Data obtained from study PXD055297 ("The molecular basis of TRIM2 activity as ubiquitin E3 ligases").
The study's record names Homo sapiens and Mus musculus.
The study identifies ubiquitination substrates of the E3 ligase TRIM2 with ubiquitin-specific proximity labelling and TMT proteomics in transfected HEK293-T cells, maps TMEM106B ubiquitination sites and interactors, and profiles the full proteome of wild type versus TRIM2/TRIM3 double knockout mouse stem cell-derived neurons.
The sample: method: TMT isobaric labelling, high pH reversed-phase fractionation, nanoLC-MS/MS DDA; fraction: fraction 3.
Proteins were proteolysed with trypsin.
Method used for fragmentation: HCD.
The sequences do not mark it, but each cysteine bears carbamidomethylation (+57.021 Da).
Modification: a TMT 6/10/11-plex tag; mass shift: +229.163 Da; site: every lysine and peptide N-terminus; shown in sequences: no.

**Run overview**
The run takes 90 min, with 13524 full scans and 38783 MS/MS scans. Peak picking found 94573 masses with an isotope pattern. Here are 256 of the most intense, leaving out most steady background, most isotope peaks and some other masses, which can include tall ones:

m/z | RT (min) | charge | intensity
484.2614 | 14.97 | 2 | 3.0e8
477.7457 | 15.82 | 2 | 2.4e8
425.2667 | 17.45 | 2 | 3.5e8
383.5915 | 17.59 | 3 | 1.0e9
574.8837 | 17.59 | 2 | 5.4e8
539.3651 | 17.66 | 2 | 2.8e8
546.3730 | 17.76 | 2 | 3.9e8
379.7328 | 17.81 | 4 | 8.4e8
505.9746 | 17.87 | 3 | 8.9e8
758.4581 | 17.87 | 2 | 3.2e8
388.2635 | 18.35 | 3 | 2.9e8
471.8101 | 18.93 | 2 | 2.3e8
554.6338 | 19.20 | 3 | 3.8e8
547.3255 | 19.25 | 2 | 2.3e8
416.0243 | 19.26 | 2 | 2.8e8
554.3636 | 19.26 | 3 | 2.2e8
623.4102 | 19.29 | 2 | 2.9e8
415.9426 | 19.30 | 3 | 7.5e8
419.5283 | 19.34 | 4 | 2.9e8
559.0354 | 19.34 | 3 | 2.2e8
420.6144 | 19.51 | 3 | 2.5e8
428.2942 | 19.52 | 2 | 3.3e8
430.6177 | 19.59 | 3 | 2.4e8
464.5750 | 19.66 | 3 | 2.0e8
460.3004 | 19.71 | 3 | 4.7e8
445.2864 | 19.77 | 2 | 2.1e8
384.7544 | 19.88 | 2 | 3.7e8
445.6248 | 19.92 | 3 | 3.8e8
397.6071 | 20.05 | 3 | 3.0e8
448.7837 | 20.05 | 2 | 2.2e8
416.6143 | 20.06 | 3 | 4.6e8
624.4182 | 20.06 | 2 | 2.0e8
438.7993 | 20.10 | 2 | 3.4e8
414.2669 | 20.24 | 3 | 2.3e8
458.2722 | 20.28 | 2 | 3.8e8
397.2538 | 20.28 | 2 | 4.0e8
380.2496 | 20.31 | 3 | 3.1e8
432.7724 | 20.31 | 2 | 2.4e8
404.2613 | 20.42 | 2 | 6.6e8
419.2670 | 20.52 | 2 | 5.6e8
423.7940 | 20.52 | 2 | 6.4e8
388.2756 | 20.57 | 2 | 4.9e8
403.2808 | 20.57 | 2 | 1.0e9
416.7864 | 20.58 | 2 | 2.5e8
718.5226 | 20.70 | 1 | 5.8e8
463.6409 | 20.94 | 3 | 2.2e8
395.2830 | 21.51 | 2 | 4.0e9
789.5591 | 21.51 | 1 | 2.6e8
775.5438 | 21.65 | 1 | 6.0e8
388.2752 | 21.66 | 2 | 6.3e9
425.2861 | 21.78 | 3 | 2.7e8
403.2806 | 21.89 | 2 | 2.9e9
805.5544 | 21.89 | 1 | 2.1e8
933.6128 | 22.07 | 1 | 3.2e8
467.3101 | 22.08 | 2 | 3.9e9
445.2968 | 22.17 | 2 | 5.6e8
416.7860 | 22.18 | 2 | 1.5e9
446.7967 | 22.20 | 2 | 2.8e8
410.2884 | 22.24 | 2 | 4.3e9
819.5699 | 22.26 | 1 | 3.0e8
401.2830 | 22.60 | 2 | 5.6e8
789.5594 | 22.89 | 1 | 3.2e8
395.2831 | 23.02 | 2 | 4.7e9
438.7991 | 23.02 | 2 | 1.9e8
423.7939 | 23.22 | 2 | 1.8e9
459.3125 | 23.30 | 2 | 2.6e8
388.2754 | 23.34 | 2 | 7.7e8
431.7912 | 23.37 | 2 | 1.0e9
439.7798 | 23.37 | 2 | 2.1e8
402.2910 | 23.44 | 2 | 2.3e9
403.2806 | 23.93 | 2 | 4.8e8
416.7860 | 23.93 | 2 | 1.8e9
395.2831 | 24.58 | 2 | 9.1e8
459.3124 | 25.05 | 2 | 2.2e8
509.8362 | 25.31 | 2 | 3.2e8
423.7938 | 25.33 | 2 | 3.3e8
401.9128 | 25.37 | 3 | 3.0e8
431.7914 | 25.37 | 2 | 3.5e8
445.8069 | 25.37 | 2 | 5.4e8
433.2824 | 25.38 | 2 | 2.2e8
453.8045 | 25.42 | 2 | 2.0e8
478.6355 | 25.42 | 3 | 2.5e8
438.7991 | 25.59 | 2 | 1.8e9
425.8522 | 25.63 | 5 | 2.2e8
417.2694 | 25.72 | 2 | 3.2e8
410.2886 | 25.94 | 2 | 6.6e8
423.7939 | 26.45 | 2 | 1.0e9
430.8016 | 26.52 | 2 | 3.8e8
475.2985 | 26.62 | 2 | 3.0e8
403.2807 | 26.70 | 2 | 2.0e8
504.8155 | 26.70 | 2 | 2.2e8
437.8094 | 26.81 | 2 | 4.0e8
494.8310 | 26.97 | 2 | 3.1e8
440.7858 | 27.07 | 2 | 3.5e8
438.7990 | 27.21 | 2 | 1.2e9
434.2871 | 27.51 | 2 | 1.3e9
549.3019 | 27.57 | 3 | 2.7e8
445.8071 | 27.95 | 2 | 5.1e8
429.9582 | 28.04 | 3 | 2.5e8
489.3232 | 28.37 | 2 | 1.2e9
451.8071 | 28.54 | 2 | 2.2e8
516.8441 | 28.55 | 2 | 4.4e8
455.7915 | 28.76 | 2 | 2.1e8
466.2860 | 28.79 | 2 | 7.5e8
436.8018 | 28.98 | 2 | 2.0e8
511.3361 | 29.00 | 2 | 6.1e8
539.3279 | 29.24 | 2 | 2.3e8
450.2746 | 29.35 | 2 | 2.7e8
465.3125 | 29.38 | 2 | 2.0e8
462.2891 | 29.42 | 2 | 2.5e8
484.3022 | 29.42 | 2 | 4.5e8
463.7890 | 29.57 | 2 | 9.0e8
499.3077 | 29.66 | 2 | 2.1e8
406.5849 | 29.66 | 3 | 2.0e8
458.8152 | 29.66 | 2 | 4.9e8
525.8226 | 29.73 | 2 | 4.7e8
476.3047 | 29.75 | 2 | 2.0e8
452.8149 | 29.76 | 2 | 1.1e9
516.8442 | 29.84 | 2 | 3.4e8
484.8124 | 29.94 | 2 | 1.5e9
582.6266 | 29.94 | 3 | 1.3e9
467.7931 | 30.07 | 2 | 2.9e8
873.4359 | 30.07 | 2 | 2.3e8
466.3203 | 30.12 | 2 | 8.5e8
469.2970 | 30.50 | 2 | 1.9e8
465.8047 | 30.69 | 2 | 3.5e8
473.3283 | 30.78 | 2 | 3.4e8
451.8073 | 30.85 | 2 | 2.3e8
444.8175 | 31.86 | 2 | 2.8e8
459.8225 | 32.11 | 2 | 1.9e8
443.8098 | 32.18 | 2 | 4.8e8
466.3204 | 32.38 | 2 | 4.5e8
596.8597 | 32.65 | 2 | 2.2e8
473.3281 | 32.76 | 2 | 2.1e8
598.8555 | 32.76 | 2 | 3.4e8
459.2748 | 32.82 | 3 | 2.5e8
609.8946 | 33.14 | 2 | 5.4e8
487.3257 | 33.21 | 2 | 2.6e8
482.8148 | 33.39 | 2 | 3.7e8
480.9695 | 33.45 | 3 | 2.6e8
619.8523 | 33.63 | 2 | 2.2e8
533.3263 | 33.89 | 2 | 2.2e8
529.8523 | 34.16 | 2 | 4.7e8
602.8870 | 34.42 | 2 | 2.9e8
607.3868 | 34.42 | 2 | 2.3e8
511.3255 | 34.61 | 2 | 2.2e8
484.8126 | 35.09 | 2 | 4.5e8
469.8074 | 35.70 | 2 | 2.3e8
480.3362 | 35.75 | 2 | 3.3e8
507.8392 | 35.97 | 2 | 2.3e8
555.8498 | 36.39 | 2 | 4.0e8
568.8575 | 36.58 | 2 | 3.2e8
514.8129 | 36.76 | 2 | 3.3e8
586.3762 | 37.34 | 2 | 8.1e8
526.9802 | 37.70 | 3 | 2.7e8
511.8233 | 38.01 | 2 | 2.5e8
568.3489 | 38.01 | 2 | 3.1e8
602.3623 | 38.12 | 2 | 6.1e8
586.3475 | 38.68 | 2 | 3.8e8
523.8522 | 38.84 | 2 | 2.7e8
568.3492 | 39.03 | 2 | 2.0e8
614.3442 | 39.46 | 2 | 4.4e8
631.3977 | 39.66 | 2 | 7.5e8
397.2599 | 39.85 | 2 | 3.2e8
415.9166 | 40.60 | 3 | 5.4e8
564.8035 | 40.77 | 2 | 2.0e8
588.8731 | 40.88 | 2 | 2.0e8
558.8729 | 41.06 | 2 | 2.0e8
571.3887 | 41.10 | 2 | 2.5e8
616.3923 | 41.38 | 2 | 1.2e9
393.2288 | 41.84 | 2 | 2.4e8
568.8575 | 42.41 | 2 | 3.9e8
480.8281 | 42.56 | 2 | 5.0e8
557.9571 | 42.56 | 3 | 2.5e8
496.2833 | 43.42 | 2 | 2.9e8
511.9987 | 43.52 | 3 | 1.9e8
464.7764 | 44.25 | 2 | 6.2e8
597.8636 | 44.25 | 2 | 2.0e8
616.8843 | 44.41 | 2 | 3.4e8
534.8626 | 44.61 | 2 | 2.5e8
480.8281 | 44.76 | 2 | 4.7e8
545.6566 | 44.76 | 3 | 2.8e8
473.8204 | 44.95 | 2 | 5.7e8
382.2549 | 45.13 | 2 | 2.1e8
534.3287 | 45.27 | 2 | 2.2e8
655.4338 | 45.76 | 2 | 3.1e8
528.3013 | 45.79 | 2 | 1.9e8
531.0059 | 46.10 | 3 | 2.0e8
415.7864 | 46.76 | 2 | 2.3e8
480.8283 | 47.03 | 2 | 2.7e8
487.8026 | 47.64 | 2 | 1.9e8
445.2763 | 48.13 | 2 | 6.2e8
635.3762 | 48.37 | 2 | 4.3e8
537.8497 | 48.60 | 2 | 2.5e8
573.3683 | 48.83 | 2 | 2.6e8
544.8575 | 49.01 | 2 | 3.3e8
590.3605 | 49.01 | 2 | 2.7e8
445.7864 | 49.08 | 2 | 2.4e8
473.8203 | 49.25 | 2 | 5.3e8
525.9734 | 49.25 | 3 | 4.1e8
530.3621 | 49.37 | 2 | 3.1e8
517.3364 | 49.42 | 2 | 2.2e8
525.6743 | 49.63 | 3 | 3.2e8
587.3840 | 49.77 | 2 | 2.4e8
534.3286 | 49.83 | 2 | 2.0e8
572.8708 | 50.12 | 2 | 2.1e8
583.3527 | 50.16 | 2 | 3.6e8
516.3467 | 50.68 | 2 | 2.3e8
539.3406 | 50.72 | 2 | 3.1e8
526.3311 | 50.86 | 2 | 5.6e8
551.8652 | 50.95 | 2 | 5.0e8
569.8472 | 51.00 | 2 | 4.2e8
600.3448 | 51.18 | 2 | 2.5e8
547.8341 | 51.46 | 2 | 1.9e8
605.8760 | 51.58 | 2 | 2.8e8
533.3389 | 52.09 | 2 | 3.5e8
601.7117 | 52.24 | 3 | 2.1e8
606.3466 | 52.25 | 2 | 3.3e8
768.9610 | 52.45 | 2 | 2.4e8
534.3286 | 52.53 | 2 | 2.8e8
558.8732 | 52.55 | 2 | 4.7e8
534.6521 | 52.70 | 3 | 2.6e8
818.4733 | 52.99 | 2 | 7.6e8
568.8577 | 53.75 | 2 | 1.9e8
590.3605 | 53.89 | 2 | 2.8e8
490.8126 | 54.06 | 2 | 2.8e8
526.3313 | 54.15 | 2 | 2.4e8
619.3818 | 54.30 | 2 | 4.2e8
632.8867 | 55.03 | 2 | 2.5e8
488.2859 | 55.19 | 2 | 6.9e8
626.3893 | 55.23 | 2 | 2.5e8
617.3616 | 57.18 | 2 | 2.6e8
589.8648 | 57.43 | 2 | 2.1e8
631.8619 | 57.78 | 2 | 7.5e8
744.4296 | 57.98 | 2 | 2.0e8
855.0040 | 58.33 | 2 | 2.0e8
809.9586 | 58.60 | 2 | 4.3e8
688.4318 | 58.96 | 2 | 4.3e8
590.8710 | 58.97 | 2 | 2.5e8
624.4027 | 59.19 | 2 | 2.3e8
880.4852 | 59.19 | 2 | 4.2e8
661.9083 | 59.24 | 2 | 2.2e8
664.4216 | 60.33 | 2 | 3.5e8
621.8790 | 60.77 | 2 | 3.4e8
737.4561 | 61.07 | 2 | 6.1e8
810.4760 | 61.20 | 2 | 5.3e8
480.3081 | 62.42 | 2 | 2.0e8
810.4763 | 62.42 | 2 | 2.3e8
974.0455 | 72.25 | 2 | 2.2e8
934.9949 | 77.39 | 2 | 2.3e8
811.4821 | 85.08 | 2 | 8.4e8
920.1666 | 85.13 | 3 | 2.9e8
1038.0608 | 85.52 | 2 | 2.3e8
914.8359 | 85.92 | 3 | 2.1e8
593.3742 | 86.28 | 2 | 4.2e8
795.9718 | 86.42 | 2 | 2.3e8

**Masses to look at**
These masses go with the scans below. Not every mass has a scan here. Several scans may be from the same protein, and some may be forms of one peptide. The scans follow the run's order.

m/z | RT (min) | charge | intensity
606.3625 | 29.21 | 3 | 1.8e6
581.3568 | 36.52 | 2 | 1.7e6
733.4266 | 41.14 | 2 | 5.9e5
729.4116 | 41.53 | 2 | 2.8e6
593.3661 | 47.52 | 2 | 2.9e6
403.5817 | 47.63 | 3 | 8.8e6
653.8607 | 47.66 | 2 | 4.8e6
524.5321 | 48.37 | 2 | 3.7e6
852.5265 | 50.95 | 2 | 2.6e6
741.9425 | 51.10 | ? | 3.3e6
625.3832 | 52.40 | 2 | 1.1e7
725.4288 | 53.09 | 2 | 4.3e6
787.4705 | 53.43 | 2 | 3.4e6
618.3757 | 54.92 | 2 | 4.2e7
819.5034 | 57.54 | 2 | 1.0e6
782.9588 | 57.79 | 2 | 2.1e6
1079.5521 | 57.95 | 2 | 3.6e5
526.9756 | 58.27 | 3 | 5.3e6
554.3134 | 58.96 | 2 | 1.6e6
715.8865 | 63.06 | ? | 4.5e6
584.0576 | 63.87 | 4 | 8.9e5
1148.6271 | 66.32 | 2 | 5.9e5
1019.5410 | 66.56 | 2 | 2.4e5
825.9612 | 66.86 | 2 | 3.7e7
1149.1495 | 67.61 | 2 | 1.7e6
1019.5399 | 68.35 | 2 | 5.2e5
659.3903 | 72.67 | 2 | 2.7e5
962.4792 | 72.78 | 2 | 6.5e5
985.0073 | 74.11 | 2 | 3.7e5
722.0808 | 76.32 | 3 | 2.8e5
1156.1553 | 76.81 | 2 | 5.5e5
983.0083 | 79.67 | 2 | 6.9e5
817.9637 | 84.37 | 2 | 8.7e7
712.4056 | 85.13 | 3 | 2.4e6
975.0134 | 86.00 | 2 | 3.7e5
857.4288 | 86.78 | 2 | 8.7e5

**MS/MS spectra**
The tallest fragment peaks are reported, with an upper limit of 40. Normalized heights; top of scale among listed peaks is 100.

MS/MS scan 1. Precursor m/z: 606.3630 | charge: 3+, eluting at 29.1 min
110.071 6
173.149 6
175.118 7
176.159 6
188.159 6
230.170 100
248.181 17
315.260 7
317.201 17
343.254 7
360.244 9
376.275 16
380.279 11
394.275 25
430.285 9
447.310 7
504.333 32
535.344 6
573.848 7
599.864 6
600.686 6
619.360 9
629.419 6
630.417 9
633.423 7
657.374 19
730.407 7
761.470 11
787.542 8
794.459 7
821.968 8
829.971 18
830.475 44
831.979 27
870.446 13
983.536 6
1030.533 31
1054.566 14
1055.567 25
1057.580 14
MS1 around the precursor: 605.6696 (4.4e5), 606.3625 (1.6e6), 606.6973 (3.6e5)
Sequences that fit:
* SLKPANEDQK | 0.99
From: 60 kDa heat shock protein, mitochondrial (Hspd1, P63038)
Peak identities: tag ion (230.170), b1 (317.201), y1 (376.275), b3^2 (394.275), b2 (430.285), y2 (504.333), b6^2 (535.344), b7^2 (599.864), prec-NH3^3 (600.686), y3 (619.360), b8^2 (657.374), b3 (787.542), y7 (1030.533)

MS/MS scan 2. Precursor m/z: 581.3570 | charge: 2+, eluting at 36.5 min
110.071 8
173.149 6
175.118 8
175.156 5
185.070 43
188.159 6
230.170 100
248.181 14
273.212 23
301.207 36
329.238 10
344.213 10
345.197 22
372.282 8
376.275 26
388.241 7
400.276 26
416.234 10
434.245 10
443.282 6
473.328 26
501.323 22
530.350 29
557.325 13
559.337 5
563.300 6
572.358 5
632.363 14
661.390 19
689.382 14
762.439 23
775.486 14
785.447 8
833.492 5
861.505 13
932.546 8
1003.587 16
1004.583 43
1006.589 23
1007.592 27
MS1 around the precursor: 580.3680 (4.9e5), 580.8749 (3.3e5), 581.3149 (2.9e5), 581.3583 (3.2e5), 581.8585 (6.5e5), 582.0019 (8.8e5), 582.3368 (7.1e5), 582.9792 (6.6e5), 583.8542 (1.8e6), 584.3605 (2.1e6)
Sequences that fit:
* AVTMGPK | 0.99
From: 60 kDa heat shock protein, mitochondrial (Hspd1, P63038)
Peak identities: tag ion (230.170), a1 (273.212), b1 (301.207), a2 (372.282), y1 (376.275), b2 (400.276), y2 (473.328), b3 (501.323), y3 (530.350), b4 (632.363), y4 (661.390), b5 (689.382), y5 (762.439), y6 (861.505)

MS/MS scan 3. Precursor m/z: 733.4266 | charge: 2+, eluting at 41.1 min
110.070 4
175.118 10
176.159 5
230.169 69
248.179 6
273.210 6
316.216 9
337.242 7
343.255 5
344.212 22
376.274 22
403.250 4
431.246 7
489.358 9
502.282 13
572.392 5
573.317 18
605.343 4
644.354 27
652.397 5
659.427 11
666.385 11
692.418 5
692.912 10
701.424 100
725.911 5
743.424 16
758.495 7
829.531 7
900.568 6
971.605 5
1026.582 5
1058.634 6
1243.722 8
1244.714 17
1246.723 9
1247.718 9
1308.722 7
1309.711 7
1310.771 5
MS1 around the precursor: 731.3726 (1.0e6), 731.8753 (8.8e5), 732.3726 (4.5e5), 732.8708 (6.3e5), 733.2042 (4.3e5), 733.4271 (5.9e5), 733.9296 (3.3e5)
Sequences that fit:
* NSAAAVSM(+15.99)LK | 0.99
From: Proteasome subunit alpha type-4 (Psma4, Q9R1P0)
Peak identities: tag ion (230.169), a1 (316.216), b1 (344.212), y1 (376.274), a2 (403.250), b2 (431.246), y2 (489.358), b3 (502.282), y3-CH4SO (572.392), b4 (573.317), b5 (644.354), y4-CH4SO (659.427), prec-CH4SO^2 (701.424), b6 (743.424), y5-CH4SO (758.495), y6-CH4SO (829.531), y7-CH4SO (900.568), y8-CH4SO (971.605), b9-CH4SO (1026.582), y9-CH4SO (1058.634)

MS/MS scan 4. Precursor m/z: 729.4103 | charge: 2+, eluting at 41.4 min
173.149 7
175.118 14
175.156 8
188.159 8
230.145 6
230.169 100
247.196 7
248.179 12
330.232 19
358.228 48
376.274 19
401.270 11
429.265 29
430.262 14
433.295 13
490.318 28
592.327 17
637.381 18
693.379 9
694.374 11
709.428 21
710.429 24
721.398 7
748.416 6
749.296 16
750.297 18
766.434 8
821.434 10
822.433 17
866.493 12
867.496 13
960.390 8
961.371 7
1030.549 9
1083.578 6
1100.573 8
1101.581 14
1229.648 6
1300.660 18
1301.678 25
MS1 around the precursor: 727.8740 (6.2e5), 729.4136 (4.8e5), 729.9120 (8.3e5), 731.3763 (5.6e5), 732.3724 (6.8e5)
Sequences that fit:
* QAYTQFGGK | 0.99
From: Proteasome subunit alpha type-4 (Psma4, Q9R1P0)
Peak identities: tag ion (230.169), a1 (330.232), b1 (358.228), y1 (376.274), a2 (401.270), b2 (429.265), y2 (433.295), y3 (490.318), b3 (592.327), y4 (637.381), b4 (693.379), y5-NH3 (748.416), b5 (821.434), y6 (866.493), y6 iso1 (867.496)

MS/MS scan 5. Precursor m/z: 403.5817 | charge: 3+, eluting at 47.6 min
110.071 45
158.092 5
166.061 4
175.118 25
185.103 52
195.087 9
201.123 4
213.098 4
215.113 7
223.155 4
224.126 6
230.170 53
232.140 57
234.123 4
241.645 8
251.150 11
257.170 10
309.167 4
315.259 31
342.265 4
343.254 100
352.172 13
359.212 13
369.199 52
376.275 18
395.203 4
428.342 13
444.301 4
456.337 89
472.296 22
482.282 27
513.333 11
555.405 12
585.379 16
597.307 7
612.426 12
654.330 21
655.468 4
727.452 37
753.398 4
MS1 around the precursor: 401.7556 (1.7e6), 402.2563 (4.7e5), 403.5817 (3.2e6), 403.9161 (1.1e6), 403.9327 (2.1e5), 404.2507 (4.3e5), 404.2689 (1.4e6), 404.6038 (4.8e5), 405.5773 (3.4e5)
Sequences that fit:
* LLVGDLHGR | 0.99
From: Low-density lipoprotein receptor-related protein 2 (Lrp2, A2ARV4)
Peak identities: Imm-H (110.071), y1-NH3 (158.092), y1 (175.118), y3^2 (185.103), internal HG (195.087), y2-NH3 (215.113), internal LH-CO (223.155), tag ion (230.170), y2 (232.140), y4^2 (241.645), internal LH (251.150), a1 (315.259), b1 (343.254), y3-NH3 (352.172), y3 (369.199), a2 (428.342), b2 (456.337), y4 (482.282), b3 (555.405), y5 (597.307), b4 (612.426), y6 (654.330), b5 (727.452), y7 (753.398)

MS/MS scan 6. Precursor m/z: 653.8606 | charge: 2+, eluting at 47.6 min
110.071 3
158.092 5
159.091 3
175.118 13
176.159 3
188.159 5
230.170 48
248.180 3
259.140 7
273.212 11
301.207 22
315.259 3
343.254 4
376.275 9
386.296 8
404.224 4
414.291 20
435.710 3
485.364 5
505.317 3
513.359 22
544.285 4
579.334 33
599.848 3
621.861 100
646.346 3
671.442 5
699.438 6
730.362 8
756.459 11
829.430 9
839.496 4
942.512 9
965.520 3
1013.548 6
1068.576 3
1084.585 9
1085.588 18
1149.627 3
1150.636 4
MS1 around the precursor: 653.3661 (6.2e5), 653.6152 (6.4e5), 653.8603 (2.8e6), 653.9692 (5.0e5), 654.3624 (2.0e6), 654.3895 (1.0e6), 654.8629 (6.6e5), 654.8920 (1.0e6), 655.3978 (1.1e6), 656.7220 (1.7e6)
Sequences that fit:
* AIVWGM(+15.99)QTR | 0.99
From: ATP-citrate synthase (Acly, Q91V92)
Peak identities: y1-NH3 (158.092), Imm-W (159.091), y1 (175.118), tag ion (230.170), y2-NH3 (259.140), a1 (273.212), b1 (301.207), a2 (386.296), y3 (404.224), b2 (414.291), a3 (485.364), b3 (513.359), y5-CH4SO (544.285), prec-CH4SO^2 (621.861), a4 (671.442), b4 (699.438), y6-CH4SO (730.362), b5 (756.459), y7-CH4SO (829.430), b6-CH4SO (839.496), y8-CH4SO (942.512), b7-H2O (1013.548)

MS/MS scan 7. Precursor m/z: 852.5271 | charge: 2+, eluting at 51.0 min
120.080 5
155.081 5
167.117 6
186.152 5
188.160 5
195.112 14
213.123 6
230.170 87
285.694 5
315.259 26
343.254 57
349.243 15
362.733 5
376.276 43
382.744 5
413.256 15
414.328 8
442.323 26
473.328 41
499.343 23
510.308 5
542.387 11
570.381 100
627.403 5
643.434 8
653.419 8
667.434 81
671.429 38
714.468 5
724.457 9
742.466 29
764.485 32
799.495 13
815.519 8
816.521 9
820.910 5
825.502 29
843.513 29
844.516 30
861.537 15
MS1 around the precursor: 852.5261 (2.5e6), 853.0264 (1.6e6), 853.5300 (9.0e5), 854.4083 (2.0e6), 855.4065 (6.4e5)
Sequences that fit:
* LVGATATPPPPPK | 0.99
From: UAP56-interacting factor (Fyttd1, Q91Z49)
Peak identities: internal PP-CO (167.117), internal PP (195.112), tag ion (230.170), a1 (315.259), b1 (343.254), y1 (376.276), a2 (414.328), b2 (442.323), y2 (473.328), b3 (499.343), a4 (542.387), b4 (570.381), a5 (643.434), b5-H2O (653.419), y4 (667.434), b5 (671.429), a6 (714.468), b6-H2O (724.457), b6 (742.466), y5 (764.485), a7 (815.519), b7-H2O (825.502), b7 (843.513), y6-NH3 (844.516), y6 (861.537)

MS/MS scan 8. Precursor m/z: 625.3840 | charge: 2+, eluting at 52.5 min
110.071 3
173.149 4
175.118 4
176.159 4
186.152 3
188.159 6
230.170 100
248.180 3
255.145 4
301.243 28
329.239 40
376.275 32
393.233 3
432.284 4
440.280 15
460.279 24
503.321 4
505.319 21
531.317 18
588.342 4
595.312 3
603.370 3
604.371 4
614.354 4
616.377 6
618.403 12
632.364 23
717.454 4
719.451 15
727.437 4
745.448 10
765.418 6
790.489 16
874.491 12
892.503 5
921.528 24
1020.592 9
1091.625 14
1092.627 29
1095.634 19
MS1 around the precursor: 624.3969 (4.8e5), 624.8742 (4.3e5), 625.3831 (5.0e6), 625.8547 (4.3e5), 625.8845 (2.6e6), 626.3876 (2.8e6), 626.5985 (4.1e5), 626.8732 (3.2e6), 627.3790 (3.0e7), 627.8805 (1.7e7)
Sequences that fit:
* VMATIEK | 0.99
From: B-cell CLL/lymphoma 7 protein family member C (Bcl7c, O08664)
Peak identities: tag ion (230.170), a1 (301.243), b1 (329.239), y1 (376.275), a2 (432.284), b2 (460.279), a3 (503.321), y2 (505.319), b3 (531.317), a4 (604.371), b4-H2O (614.354), prec-H2O^2 (616.377), y3 (618.403), b4 (632.364), a5 (717.454), y4 (719.451), b5-H2O (727.437), b5 (745.448), y5 (790.489), b6 (874.491), y6 (921.528)

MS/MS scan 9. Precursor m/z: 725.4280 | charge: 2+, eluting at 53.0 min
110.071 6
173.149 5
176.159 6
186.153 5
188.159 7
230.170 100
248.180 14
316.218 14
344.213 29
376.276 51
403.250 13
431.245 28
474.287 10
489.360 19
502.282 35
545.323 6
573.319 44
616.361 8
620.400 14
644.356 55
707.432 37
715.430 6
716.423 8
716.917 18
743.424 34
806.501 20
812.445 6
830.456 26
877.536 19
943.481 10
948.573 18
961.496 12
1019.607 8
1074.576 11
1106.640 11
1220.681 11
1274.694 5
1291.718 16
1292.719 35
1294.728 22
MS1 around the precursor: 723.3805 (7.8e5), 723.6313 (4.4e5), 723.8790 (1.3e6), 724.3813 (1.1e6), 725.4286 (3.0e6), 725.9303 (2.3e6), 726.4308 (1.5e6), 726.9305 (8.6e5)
Against scan 3, this peptide measures about 16.00 Da lighter. The peaks in common include scan 3's b1, b2, b3, b4, b5, b6, y1 and y2.
Sequences that fit:
* NSAAAVSMLK | 0.99
From: Proteasome subunit alpha type-4 (Psma4, Q9R1P0)
Peak identities: tag ion (230.170), a1 (316.218), b1 (344.213), y1 (376.276), a2 (403.250), b2 (431.245), a3 (474.287), y2 (489.360), b3 (502.282), a4 (545.323), b4 (573.319), a5 (616.361), y3 (620.400), b5 (644.356), y4 (707.432), a6 (715.430), prec-H2O^2 (716.423), prec-NH3^2 (716.917), b6 (743.424), y5 (806.501), b7-H2O (812.445), b7 (830.456), y6 (877.536), b8-H2O (943.481), y7 (948.573), b8 (961.496), y8 (1019.607), b9 (1074.576), y9 (1106.640)

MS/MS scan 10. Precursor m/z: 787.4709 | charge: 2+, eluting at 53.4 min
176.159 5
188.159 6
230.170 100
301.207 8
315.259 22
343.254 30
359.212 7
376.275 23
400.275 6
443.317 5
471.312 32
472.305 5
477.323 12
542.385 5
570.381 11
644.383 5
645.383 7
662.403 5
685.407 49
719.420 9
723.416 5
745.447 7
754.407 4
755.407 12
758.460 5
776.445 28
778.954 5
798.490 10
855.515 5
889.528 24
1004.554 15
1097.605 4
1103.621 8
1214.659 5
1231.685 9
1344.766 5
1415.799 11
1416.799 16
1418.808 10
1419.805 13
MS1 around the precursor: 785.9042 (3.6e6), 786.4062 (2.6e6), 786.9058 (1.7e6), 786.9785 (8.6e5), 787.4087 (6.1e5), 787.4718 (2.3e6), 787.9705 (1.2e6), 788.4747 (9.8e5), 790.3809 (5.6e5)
Sequences that fit:
* IQVDIGGGQTK | 0.99
From: Endoplasmic reticulum chaperone BiP (Hspa5, P20029)
Peak identities: tag ion (230.170), a1 (315.259), b1 (343.254), y1 (376.275), a2 (443.317), b2 (471.312), y2 (477.323), a3 (542.385), b3 (570.381), y4 (662.403), b4 (685.407), y5 (719.420), y6 (776.445), prec-NH3^2 (778.954), b5 (798.490), b6 (855.515), y7 (889.528), y8 (1004.554), b9 (1097.605), y9 (1103.621), y10-NH3 (1214.659), y10 (1231.685)

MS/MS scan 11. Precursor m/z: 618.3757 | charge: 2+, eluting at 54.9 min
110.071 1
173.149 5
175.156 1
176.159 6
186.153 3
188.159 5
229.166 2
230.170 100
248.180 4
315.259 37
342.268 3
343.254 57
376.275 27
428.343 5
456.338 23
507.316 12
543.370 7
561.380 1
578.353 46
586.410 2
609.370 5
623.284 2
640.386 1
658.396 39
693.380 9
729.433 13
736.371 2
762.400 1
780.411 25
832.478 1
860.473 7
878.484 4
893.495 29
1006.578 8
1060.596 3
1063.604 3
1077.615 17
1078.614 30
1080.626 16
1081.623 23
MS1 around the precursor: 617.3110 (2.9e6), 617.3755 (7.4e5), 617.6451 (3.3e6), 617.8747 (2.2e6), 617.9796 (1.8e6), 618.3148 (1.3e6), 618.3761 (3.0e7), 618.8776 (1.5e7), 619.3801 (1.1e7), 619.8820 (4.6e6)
Sequences that fit:
* IISDAMK | 0.99
From: 60 kDa heat shock protein, mitochondrial (Hspd1, P63038)
Peak identities: tag ion (230.170), a1 (315.259), b1 (343.254), y1 (376.275), a2 (428.343), b2 (456.338), y2 (507.316), b3 (543.370), y3 (578.353), prec-H2O^2 (609.370), b4-H2O (640.386), b4 (658.396), y4 (693.380), b5 (729.433), y5-H2O (762.400), y5 (780.411), a6 (832.478), b6 (860.473), y6 (893.495)

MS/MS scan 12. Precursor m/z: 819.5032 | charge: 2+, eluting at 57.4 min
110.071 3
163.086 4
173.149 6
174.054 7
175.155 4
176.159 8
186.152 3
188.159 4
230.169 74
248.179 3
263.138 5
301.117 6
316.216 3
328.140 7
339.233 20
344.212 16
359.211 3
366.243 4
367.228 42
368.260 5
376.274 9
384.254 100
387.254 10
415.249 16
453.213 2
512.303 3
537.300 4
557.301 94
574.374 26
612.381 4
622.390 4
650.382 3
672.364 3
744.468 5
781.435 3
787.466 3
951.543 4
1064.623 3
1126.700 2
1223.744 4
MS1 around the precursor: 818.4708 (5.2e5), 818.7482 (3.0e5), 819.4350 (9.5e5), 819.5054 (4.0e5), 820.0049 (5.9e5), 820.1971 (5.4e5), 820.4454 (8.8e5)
Sequences that fit:
* NAPPTALGIPTK | 0.85
* NAPPTAIGIPTK | 0.15
Leucine and isoleucine cannot be told apart here.
From: VPS9 domain-containing protein 1 (Vps9d1, Q8C190)
Peak identities under the best match: tag ion (230.169), a1 (316.216), b1 (344.212), y1 (376.274), a2 (387.254), b2 (415.249), b3 (512.303), internal PPTALG (537.300), y3 (574.374), y10^2 (612.381), b6 (781.435), b8 (951.543), b9 (1064.623), y9 (1126.700), y10 (1223.744)

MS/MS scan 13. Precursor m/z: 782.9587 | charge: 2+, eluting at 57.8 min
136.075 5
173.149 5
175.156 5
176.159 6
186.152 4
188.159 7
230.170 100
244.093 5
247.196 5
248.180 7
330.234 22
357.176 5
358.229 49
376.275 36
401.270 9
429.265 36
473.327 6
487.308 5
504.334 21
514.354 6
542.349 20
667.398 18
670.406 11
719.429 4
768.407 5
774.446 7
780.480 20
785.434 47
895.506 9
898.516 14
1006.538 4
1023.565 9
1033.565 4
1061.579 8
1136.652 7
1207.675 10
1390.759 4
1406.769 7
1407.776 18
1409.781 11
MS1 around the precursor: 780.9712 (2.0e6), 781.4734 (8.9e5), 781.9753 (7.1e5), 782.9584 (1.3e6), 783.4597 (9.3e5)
Sequences that fit:
* QALQDLYQK | 0.99
From: Nonsense-mediated mRNA decay factor SMG7 (Smg7, Q5RJH6)
Peak identities: Imm-Y (136.075), tag ion (230.170), internal QD (244.093), a1 (330.234), internal LQD (357.176), b1 (358.229), y1 (376.275), a2 (401.270), b2 (429.265), y2-NH3 (487.308), y2 (504.334), a3 (514.354), b3 (542.349), y3 (667.398), b4 (670.406), b5-NH3 (768.407), prec-NH3^2 (774.446), y4 (780.480), b5 (785.434), y5 (895.506), b6 (898.516), y6-NH3 (1006.538), y6 (1023.565), b7 (1061.579), y7 (1136.652)

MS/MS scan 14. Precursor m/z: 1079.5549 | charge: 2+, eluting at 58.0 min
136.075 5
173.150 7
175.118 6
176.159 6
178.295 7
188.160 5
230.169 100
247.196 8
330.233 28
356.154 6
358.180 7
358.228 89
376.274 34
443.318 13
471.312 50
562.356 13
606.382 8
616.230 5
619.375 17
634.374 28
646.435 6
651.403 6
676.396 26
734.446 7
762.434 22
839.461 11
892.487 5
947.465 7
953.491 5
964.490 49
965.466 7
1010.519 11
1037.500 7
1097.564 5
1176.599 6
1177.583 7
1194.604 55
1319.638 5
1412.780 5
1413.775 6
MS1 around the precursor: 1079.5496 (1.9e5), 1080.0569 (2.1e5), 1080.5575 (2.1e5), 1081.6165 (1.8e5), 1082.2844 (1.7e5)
Sequences that fit:
* QLYQSDPSGNYGGWK | 0.99
From: Proteasome subunit alpha type-4 (Psma4, Q9R1P0)
Peak identities: Imm-Y (136.075), tag ion (230.169), a1 (330.233), internal PSGN (356.154), b1 (358.228), y1 (376.274), a2 (443.318), b2 (471.312), y2 (562.356), a3 (606.382), y3 (619.375), b3 (634.374), y4 (676.396), b4 (762.434), y5 (839.461), b6-NH3 (947.465), b6 (964.490), y7 (1010.519), y8 (1097.564), y9-H2O (1176.599), y9-NH3 (1177.583), y9 (1194.604), b10 (1319.638)

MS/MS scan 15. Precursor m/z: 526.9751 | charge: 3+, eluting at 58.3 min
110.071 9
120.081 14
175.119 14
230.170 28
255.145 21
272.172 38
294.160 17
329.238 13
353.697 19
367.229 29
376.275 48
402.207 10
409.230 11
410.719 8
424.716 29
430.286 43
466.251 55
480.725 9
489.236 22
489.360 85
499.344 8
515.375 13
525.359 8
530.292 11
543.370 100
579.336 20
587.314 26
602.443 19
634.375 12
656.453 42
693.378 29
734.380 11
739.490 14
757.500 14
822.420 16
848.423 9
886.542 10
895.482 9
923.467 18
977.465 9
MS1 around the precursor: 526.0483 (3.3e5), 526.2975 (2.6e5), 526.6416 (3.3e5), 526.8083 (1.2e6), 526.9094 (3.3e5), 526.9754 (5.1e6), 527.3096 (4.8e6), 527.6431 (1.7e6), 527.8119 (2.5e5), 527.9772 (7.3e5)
Sequences that fit:
* VTLITENLGHPR | 0.99
From: Low-density lipoprotein receptor-related protein 2 (Lrp2, A2ARV4)
Peak identities: Imm-H (110.071), y1 (175.119), tag ion (230.170), y2-NH3 (255.145), y2 (272.172), b1 (329.238), y3 (409.230), b2 (430.286), y4 (466.251), a3 (515.375), b3-H2O (525.359), b3 (543.370), y5 (579.336), b4 (656.453), y6 (693.378), b5-H2O (739.490), b5 (757.500), y7 (822.420), b6 (886.542), y8 (923.467)

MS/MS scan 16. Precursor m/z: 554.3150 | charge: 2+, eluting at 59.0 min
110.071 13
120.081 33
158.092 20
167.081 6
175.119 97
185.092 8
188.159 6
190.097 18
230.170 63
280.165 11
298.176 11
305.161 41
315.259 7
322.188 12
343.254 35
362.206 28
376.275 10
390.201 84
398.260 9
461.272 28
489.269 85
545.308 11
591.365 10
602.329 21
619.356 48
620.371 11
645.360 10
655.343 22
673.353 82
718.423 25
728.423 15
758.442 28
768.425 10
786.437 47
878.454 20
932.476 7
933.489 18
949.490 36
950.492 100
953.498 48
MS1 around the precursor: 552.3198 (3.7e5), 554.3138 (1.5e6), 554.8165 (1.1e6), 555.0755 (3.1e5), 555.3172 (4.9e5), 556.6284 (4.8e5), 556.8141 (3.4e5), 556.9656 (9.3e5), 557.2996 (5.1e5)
Sequences that fit:
* CVPSIFR | 0.99
From: Low-density lipoprotein receptor-related protein 2 (Lrp2, A2ARV4)
Peak identities: Imm-F (120.081), y1-NH3 (158.092), internal PS-H2O (167.081), y1 (175.119), internal PS (185.092), tag ion (230.170), internal PSI-H2O (280.165), internal PSI (298.176), y2-NH3 (305.161), y2 (322.188), a1 (362.206), b1 (390.201), a2 (461.272), b2 (489.269), prec-H2O^2 (545.308), y5-NH3 (602.329), y5 (619.356), a4 (645.360), b4-H2O (655.343), b4 (673.353), y6 (718.423), a5 (758.442), b5-H2O (768.425), b5 (786.437)

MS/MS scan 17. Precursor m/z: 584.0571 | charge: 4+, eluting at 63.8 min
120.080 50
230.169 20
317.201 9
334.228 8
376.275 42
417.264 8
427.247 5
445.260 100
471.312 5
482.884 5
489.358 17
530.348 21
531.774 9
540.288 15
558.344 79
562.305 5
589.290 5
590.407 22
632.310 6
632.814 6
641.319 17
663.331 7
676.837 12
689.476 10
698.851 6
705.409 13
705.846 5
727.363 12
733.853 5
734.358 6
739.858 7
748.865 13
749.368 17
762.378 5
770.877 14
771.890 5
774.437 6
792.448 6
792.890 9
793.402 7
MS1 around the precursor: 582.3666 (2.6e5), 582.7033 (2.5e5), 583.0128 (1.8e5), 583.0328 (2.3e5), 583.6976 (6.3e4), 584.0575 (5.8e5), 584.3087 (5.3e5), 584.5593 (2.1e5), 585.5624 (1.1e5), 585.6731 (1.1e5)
Sequences that fit:
* SQIFSTASDNQPTVTIK, carrying a calcium ion in place of two protons (+37.947 Da) at an undetermined site | 0.90
From: Endoplasmic reticulum chaperone BiP (Hspa5, P20029)
Peak identities: Imm-F (120.080), tag ion (230.169), b1 (317.201), y1 (376.275), a2 (417.264), b2-H2O (427.247), b2 (445.260), y2 (489.358), a3 (530.348), b3 (558.344), y3 (590.407), y10-NH3^2 (676.837), y4 (689.476), b4 (705.409), y12-H2O^2 (762.378), b5-H2O (774.437), b5 (792.448)

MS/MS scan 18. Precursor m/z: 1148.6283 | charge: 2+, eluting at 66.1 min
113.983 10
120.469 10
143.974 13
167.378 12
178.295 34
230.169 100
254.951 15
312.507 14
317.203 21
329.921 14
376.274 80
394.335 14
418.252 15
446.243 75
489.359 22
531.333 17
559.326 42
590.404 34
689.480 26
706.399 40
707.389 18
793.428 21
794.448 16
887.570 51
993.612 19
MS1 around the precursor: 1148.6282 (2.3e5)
Against scan 17, the neutral mass is about 36.96 Da lighter. Recurring here: that scan's b1, y1, y2, y3 and y4.
Sequences that fit:
* SQ(+0.98)IFSTASDNQPTVTIK | 0.99
From: Endoplasmic reticulum chaperone BiP (Hspa5, P20029)
Peak identities: tag ion (230.169), b1 (317.203), y1 (376.274), a2 (418.252), b2 (446.243), y2 (489.359), a3 (531.333), b3 (559.326), y3 (590.404), y4 (689.480), b4 (706.399), b5 (793.428), y6 (887.570)

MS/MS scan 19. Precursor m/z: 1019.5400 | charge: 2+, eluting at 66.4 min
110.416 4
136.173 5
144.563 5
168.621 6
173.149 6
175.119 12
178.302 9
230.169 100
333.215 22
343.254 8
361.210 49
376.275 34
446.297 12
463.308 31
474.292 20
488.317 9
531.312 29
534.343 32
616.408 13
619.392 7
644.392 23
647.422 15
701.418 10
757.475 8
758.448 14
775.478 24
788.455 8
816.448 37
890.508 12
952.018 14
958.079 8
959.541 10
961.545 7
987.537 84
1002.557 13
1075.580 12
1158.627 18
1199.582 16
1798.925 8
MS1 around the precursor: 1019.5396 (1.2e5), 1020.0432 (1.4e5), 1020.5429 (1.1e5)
Sequences that fit:
* MLGLGDM(+15.99)NADQLASK | 0.99
From: ATPase GET3 (Get3, O54984)
Peak identities: tag ion (230.169), a1 (333.215), b1 (361.210), y1 (376.275), a2 (446.297), y2 (463.308), b2 (474.292), b3 (531.312), y3 (534.343), b4 (644.392), y4 (647.422), b5 (701.418), y5-H2O (757.475), y5-NH3 (758.448), y5 (775.478), a6 (788.455), b6 (816.448), y6 (890.508), y7 (961.545), prec-CH4SO^2 (987.537), y8 (1075.580), y9-CH4SO (1158.627), b10-CH4SO (1199.582)

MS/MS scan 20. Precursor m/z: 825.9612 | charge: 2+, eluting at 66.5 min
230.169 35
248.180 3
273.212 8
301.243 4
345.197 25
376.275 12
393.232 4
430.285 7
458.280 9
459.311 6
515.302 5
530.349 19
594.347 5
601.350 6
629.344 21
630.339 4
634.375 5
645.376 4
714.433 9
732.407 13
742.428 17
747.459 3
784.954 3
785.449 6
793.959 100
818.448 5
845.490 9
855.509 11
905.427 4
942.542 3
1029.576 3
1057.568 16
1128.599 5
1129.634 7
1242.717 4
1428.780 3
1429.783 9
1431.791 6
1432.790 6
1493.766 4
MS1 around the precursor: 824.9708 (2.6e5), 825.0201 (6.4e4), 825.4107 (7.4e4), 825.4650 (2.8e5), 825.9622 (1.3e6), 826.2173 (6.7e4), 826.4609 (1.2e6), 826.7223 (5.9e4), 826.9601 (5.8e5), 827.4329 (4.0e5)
Sequences that fit:
* DIGNIISDAM(+15.99)K | 0.99
From: 60 kDa heat shock protein, mitochondrial (Hspd1, P63038)
Peak identities: tag ion (230.169), b1 (345.197), y1 (376.275), a2 (430.285), b2 (458.280), y2-CH4SO (459.311), b3 (515.302), y3-CH4SO (530.349), y3 (594.347), a4 (601.350), b4 (629.344), y4-CH4SO (645.376), a5 (714.433), y5-CH4SO (732.407), b5 (742.428), prec-CH4SO^2 (793.959), y6-CH4SO (845.490), b6 (855.509), b7 (942.542), a8 (1029.576), b8 (1057.568), b9 (1128.599), y9-CH4SO (1129.634), y10-CH4SO (1242.717)

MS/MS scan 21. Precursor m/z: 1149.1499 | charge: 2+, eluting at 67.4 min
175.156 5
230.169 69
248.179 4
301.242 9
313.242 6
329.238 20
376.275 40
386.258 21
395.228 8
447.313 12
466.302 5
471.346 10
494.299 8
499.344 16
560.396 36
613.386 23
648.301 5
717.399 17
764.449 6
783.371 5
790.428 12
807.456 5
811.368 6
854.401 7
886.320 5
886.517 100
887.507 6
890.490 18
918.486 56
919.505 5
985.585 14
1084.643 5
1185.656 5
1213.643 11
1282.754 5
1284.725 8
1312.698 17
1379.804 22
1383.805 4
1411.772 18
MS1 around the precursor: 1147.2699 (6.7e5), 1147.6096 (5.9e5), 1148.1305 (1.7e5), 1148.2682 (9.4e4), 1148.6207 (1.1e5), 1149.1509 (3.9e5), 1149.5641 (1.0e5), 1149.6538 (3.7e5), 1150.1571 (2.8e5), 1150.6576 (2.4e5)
Sequences that fit:
* VGINN(+0.98)RPPTVMPGGDLAK at M+2 | 0.80
* VGINNRPPTVMPGGDLAK at M+3 | 0.05
The extra dalton could be deamidation or an isotope peak.
From: Tubulin alpha chain-like 3 (TUBAL3, A6NHL2, Homo sapiens)
Peak identities under the best match: tag ion (230.169), a1 (301.242), b1 (329.238), y1 (376.275), b2 (386.258), internal PPTV (395.228), y2 (447.313), a3 (471.346), b3 (499.344), y3 (560.396), b4 (613.386), y7 (886.517), y12 (1411.772)

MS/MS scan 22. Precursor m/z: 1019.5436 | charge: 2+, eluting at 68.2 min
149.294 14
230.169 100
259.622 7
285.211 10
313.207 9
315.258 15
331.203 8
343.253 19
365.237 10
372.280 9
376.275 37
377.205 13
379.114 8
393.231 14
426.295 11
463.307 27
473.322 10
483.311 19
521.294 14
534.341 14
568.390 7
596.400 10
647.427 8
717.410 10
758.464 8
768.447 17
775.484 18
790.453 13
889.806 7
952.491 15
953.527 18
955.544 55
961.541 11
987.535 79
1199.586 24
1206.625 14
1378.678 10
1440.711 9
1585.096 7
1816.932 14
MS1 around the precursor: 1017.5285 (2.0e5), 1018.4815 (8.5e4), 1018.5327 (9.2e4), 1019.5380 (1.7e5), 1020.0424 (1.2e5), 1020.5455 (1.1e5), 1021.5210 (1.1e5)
The same precursor as scan 19, but 2 min later. A modification may sit on another residue here, which would move the fragments between the two sites. Recurring here: that scan's y1, y2, y3, y4, y5 and y7.
Sequences that fit:
* M(+15.99)LGLGDMNADQLASK | 0.99
From: ATPase GET3 (Get3, O54984)
Peak identities: tag ion (230.169), y1 (376.275), b1 (377.205), y2 (463.307), b3-CH4SO (483.311), y3 (534.341), y4 (647.427), b5 (717.410), y5-NH3 (758.464), b6-CH4SO (768.447), y5 (775.484), y7 (961.541), prec-CH4SO^2 (987.535), b10-CH4SO (1199.586), y9 (1206.625), y11 (1378.678)

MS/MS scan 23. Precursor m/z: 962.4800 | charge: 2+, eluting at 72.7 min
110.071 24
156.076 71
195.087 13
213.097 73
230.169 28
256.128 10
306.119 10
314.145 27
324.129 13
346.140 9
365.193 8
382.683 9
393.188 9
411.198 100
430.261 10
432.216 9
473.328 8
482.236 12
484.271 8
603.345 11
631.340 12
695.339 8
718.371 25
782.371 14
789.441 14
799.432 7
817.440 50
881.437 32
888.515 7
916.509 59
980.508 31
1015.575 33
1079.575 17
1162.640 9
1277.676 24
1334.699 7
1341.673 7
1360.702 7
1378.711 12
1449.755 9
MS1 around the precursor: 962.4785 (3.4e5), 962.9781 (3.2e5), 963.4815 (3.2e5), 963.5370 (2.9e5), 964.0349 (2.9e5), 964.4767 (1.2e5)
Sequences that fit:
* GM(+15.99)NFSVVVFDTAPTGH | 0.99
From: ATPase GET3 (Get3, O54984)
Peak identities: Imm-H (110.071), y1 (156.076), y2-H2O (195.087), y2 (213.097), tag ion (230.169), internal PTG (256.128), y3 (314.145), y4-H2O (393.188), y4 (411.198), y5 (482.236), b3-CH4SO (484.271), b4-CH4SO (631.340), b4 (695.339), b5-CH4SO (718.371), b5 (782.371), b6-CH4SO (817.440), b6 (881.437), b7-CH4SO (916.509), b7 (980.508), b8-CH4SO (1015.575), b8 (1079.575), b9-CH4SO (1162.640), b10-CH4SO (1277.676), b10 (1341.673), b11-CH4SO (1378.711), b12-CH4SO (1449.755)

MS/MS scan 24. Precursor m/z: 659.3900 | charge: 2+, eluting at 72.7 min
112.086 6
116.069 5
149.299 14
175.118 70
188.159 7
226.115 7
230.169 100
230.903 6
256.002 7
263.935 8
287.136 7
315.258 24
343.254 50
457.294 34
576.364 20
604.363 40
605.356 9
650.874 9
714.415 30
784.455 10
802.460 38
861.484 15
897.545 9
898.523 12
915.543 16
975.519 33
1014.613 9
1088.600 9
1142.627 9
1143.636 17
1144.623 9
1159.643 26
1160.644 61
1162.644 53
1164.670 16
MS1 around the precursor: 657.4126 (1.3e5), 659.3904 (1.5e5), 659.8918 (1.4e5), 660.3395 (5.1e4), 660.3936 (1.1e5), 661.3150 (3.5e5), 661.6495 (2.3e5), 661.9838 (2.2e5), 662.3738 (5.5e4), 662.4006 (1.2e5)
Sequences that fit:
* LNFPTIVER | 0.99
From: ATPase GET3 (Get3, O54984)
Peak identities: Imm-R-NH3 (112.086), y1 (175.118), tag ion (230.169), y2-NH3 (287.136), a1 (315.258), b1 (343.254), b2 (457.294), a3 (576.364), b3 (604.363), prec-NH3^2 (650.874), y6 (714.415), b5-H2O (784.455), b5 (802.460), y7 (861.484), b6-H2O (897.545), b6-NH3 (898.523), b6 (915.543), y8 (975.519), b7 (1014.613)

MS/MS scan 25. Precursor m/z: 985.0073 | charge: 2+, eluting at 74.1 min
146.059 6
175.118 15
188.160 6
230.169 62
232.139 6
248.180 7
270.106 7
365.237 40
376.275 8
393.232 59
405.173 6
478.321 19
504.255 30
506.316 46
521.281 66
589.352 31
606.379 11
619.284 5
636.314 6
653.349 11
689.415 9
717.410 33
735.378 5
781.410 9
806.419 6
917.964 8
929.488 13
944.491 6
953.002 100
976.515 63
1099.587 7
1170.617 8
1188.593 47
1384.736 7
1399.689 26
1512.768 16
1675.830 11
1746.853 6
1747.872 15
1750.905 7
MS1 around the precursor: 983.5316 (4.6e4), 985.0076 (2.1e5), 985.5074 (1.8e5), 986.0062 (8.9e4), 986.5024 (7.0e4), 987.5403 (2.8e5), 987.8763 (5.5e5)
Sequences that fit:
* YLM(+15.99)QPDGLAVDW(+3.99)VGR | 0.90
From: Low-density lipoprotein receptor-related protein 2 (Lrp2, A2ARV4)
Peak identities: y1 (175.118), tag ion (230.169), y2 (232.139), internal PDG (270.106), a1 (365.237), b1 (393.232), internal VDW(+3.99) (405.173), a2 (478.321), y4-NH3 (504.255), b2 (506.316), y4 (521.281), b3-CH4SO (589.352), y5-NH3 (619.284), y5 (636.314), b3 (653.349), b4-CH4SO (717.410), y6 (735.378), b4 (781.410), y7 (806.419), b6-CH4SO (929.488), prec-CH4SO^2 (953.002), y9 (976.515), y11 (1188.593), y13-CH4SO (1399.689), y14-CH4SO (1512.768)

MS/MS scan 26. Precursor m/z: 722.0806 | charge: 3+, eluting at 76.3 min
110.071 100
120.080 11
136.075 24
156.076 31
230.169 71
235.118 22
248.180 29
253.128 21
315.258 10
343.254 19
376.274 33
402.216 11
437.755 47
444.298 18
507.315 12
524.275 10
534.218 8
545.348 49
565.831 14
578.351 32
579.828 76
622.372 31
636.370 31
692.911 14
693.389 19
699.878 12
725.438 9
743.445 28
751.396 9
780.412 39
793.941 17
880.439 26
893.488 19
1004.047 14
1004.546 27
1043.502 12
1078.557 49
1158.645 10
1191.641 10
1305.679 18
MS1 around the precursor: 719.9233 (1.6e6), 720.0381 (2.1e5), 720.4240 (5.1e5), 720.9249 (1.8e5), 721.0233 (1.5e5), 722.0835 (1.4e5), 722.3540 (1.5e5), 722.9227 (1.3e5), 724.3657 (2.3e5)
Against scan 11, the neutral mass is about 928.48 Da heavier. Recurring here: that scan's y1, y2, y3, y5 and y6.
Sequences that fit:
* GDKDIGNIISDAMK | 0.99
From: 60 kDa heat shock protein, mitochondrial (Hspd1, P63038)
Peak identities: tag ion (230.169), y1 (376.274), b2 (402.216), b4^2 (437.755), y2 (507.315), y3 (578.351), b7^2 (579.828), b8^2 (636.370), b9^2 (692.911), y5 (780.412), b11^2 (793.941), y6 (893.488), b7 (1158.645)

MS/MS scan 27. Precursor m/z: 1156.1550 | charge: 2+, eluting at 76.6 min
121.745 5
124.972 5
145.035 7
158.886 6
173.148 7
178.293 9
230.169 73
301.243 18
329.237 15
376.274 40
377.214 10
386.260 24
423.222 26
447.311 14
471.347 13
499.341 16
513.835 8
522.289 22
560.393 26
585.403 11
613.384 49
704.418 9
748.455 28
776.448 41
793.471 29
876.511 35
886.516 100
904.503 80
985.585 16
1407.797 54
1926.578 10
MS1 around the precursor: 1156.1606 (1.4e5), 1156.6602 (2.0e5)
Sequences that fit:
* VGINNRPPTVM(+15.99)PGGDLAK at M+1 | 0.85
From: Tubulin alpha chain-like 3 (TUBAL3, A6NHL2, Homo sapiens)
Peak identities: tag ion (230.169), a1 (301.243), b1 (329.237), y1 (376.274), b2 (386.260), y2 (447.311), a3 (471.347), b3 (499.341), y3 (560.393), b4 (613.384), y7 (886.516)

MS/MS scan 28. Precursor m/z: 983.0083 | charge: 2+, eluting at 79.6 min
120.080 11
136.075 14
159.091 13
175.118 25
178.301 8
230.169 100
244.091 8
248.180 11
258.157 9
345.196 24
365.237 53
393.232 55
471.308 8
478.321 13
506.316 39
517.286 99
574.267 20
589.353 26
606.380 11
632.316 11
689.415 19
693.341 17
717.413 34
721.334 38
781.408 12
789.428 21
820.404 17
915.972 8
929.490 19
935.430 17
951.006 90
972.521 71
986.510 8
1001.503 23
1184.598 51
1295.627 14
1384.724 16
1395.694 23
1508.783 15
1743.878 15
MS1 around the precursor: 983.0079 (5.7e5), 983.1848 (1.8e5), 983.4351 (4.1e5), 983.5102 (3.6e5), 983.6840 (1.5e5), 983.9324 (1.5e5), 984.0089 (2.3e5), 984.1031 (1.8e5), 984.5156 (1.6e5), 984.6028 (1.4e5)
Compared with scan 25, the neutral mass is about 4.00 Da lighter. Recurring here: scan 25's b1, b2, b4 and y1. Moved by the same mass: that scan's y4 to 517.286, y5 to 632.316, y9 to 972.521, y11 to 1184.598.
Sequences that fit:
* YLM(+15.99)QPDGLAVDWVGR | 0.99
From: Low-density lipoprotein receptor-related protein 2 (Lrp2, A2ARV4)
Peak identities: Imm-Y (136.075), Imm-W (159.091), y1 (175.118), tag ion (230.169), a1 (365.237), b1 (393.232), a2 (478.321), b2 (506.316), y4 (517.286), b3-CH4SO (589.353), y5 (632.316), b4-CH4SO (717.413), b4 (781.408), b6-CH4SO (929.490), prec-CH4SO^2 (951.006), y9 (972.521), b7-CH4SO (986.510), y11 (1184.598), y12-NH3 (1295.627), b11-CH4SO (1384.724), y13-CH4SO (1395.694), y14-CH4SO (1508.783)

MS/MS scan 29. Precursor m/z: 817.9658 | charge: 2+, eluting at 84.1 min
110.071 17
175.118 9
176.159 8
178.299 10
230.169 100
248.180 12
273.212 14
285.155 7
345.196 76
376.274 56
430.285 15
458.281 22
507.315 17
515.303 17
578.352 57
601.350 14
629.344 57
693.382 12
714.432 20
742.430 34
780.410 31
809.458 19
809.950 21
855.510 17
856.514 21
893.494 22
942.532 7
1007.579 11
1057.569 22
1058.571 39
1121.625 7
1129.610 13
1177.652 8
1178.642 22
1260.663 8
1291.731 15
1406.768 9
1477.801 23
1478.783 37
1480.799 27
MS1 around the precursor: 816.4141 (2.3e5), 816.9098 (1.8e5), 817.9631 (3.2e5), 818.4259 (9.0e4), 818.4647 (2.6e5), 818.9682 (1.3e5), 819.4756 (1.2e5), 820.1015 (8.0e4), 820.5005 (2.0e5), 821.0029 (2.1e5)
Relative to scan 20, the neutral mass is about 15.99 Da lighter. Recurring here: that scan's b1, b2, b3, b4, b5, b6, b8 and y1. Moved by the same mass: that scan's y3 to 578.352.
Sequences that fit:
* DIGNIISDAMK | 0.99
From: 60 kDa heat shock protein, mitochondrial (Hspd1, P63038)
Peak identities: tag ion (230.169), internal IGN (285.155), b1 (345.196), y1 (376.274), a2 (430.285), b2 (458.281), y2 (507.315), b3 (515.303), y3 (578.352), a4 (601.350), b4 (629.344), y4 (693.382), a5 (714.432), b5 (742.430), y5 (780.410), b6 (855.510), y6 (893.494), b8 (1057.569), y9 (1177.652)

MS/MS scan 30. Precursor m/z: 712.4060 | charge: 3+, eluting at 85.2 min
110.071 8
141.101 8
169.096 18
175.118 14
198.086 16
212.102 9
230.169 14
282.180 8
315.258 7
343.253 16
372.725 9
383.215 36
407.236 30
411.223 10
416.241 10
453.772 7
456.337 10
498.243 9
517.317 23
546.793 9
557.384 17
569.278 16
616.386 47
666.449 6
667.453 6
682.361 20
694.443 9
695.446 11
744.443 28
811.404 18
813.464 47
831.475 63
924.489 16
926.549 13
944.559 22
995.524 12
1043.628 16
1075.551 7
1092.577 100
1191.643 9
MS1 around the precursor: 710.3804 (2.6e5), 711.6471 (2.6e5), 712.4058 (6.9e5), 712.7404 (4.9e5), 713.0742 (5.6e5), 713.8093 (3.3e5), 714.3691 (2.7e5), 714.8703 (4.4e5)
Sequences that fit:
* ISSVQSIVPALEIAN(+0.98)AHR | 0.99
From: 60 kDa heat shock protein, mitochondrial (Hspd1, P63038)
Peak identities: Imm-H (110.071), internal PA-CO (141.101), internal PA (169.096), y1 (175.118), tag ion (230.169), internal PAL (282.180), a1 (315.258), b1 (343.253), y3 (383.215), internal PALE (411.223), y4 (498.243), b3 (517.317), y10^2 (546.793), y5 (569.278), b4 (616.386), y6 (682.361), b5 (744.443), y7 (811.404), b6-H2O (813.464), b6 (831.475), y8 (924.489), b7-H2O (926.549), b7 (944.559), y9 (995.524), b8 (1043.628), y10-NH3 (1075.551), y10 (1092.577), y11 (1191.643)

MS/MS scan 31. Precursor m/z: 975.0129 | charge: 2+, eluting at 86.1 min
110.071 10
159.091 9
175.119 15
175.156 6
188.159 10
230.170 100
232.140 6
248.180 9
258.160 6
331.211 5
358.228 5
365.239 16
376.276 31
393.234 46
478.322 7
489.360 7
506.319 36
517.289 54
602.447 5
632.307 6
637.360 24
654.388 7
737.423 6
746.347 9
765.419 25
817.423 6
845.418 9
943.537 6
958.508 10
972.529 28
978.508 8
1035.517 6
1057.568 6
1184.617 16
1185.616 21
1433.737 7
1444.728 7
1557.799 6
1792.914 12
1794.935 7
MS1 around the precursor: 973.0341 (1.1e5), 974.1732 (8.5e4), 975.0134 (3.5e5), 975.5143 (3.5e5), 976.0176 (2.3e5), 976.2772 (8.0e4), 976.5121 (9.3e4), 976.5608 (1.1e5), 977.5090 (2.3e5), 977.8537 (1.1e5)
Relative to scan 28, this peptide measures about 15.99 Da lighter. Shared peaks include scan 28's b1, b2, y1, y4, y9 and y11. Moved by the same mass: that scan's b4 to 765.419.
Sequences that fit:
* YLMQPDGLAVDWVGR | 0.99
From: Low-density lipoprotein receptor-related protein 2 (Lrp2, A2ARV4)
Peak identities: Imm-W (159.091), y1 (175.119), tag ion (230.170), y2 (232.140), y3 (331.211), a1 (365.239), b1 (393.234), a2 (478.322), b2 (506.319), y4 (517.289), b3 (637.360), a4 (737.423), b4 (765.419), y9 (972.529), y11 (1184.617), y11 iso1 (1185.616)

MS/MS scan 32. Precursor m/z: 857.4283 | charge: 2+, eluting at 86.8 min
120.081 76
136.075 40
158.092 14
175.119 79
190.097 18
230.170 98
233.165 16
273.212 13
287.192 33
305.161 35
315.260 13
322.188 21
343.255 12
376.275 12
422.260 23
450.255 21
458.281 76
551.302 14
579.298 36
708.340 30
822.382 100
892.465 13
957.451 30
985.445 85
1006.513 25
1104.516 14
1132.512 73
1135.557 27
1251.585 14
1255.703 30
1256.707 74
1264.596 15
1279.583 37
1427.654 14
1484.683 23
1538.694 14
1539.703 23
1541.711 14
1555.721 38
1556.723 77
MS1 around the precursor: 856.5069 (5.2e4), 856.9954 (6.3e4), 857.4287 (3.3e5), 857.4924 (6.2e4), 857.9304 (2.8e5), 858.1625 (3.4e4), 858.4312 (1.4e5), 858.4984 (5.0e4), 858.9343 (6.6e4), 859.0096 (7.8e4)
Sequences that fit:
* GYEENYFFIFR | 0.99
From: RNA polymerase II-associated factor 1 homolog (Paf1, Q8K2T8)
Peak identities: Imm-F (120.081), Imm-Y (136.075), y1-NH3 (158.092), y1 (175.119), tag ion (230.170), b1 (287.192), y2-NH3 (305.161), y2 (322.188), a2 (422.260), b2 (450.255), a3 (551.302), b3 (579.298), b4 (708.340), b5 (822.382), y6 (892.465), a6 (957.451), b6 (985.445), y7 (1006.513), a7 (1104.516), b7 (1132.512), y8 (1135.557), a8 (1251.585), y9 (1264.596), b8 (1279.583), y10 (1427.654)

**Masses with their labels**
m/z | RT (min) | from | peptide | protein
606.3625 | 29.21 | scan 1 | SLKPANEDQK | Hspd1
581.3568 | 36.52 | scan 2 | AVTMGPK | Hspd1
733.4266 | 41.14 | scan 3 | NSAAAVSM(+15.99)LK | Psma4
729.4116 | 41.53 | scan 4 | QAYTQFGGK | Psma4
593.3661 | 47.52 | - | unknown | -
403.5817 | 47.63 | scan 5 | LLVGDLHGR | Lrp2
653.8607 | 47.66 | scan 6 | AIVWGM(+15.99)QTR | Acly
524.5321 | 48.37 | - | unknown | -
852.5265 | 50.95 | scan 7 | LVGATATPPPPPK | Fyttd1
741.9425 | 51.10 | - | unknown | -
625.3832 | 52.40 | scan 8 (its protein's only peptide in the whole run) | VMATIEK | Bcl7c (rests on one peptide)
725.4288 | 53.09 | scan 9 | NSAAAVSMLK | Psma4
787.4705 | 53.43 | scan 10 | IQVDIGGGQTK | Hspa5
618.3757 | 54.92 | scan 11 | IISDAMK | Hspd1
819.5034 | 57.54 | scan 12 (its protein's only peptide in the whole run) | NAPPTALGIPTK | Vps9d1 (rests on one peptide)
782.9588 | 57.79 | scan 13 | QALQDLYQK | Smg7
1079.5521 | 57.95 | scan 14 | QLYQSDPSGNYGGWK | Psma4
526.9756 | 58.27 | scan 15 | VTLITENLGHPR | Lrp2
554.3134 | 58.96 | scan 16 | CVPSIFR | Lrp2
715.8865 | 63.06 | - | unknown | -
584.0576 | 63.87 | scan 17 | SQIFSTASDNQPTVTIK + a calcium ion in place of two protons (+37.947 Da) (site open) | Hspa5
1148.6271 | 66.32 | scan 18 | SQ(+0.98)IFSTASDNQPTVTIK | Hspa5
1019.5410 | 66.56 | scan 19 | MLGLGDM(+15.99)NADQLASK | Get3
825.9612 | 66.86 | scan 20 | DIGNIISDAM(+15.99)K | Hspd1
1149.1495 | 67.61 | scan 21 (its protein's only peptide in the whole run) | VGINN(+0.98)RPPTVMPGGDLAK at M+2 (uncertain) | TUBAL3 (rests on one peptide)
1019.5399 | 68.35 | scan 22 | M(+15.99)LGLGDMNADQLASK | Get3
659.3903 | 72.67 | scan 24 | LNFPTIVER | Get3
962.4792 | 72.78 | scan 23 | GM(+15.99)NFSVVVFDTAPTGH | Get3
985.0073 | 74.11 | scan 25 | YLM(+15.99)QPDGLAVDW(+3.99)VGR | Lrp2
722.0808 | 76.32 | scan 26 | GDKDIGNIISDAMK | Hspd1
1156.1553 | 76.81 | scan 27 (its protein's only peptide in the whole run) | VGINNRPPTVM(+15.99)PGGDLAK at M+1 | TUBAL3 (rests on one peptide)
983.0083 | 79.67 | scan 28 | YLM(+15.99)QPDGLAVDWVGR | Lrp2
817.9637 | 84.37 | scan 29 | DIGNIISDAMK | Hspd1
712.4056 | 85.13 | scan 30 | ISSVQSIVPALEIAN(+0.98)AHR | Hspd1
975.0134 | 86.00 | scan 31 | YLMQPDGLAVDWVGR | Lrp2
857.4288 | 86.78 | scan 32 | GYEENYFFIFR | Paf1

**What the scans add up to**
- Scans 1, 2, 11, 20, 26, 29 and 30: 6 peptides of 60 kDa heat shock protein, mitochondrial (Hspd1, P63038). These scans cover residues 52-58, 178-191, 251-268 and 453-462 of its 573 residues.
- Scans 3, 4, 9 and 14: 3 peptides of Proteasome subunit alpha type-4 (Psma4, Q9R1P0). These scans cover residues 119-127, 146-160 and 167-176 of its 261 residues.
- Scans 5, 15, 16, 25, 28 and 31: 4 peptides of Low-density lipoprotein receptor-related protein 2 (Lrp2, A2ARV4). These scans cover residues 403-411, 501-512, 1037-1043 and 4142-4156 of its 4660 residues.
- Scans 10, 17 and 18: 2 peptides of Endoplasmic reticulum chaperone BiP (Hspa5, P20029). These scans cover residues 129-139 and 449-465 of its 655 residues.
- Scans 19, 22, 23 and 24: 3 peptides of ATPase GET3 (Get3, O54984). These scans cover residues 157-172, 177-185 and 207-221 of its 348 residues.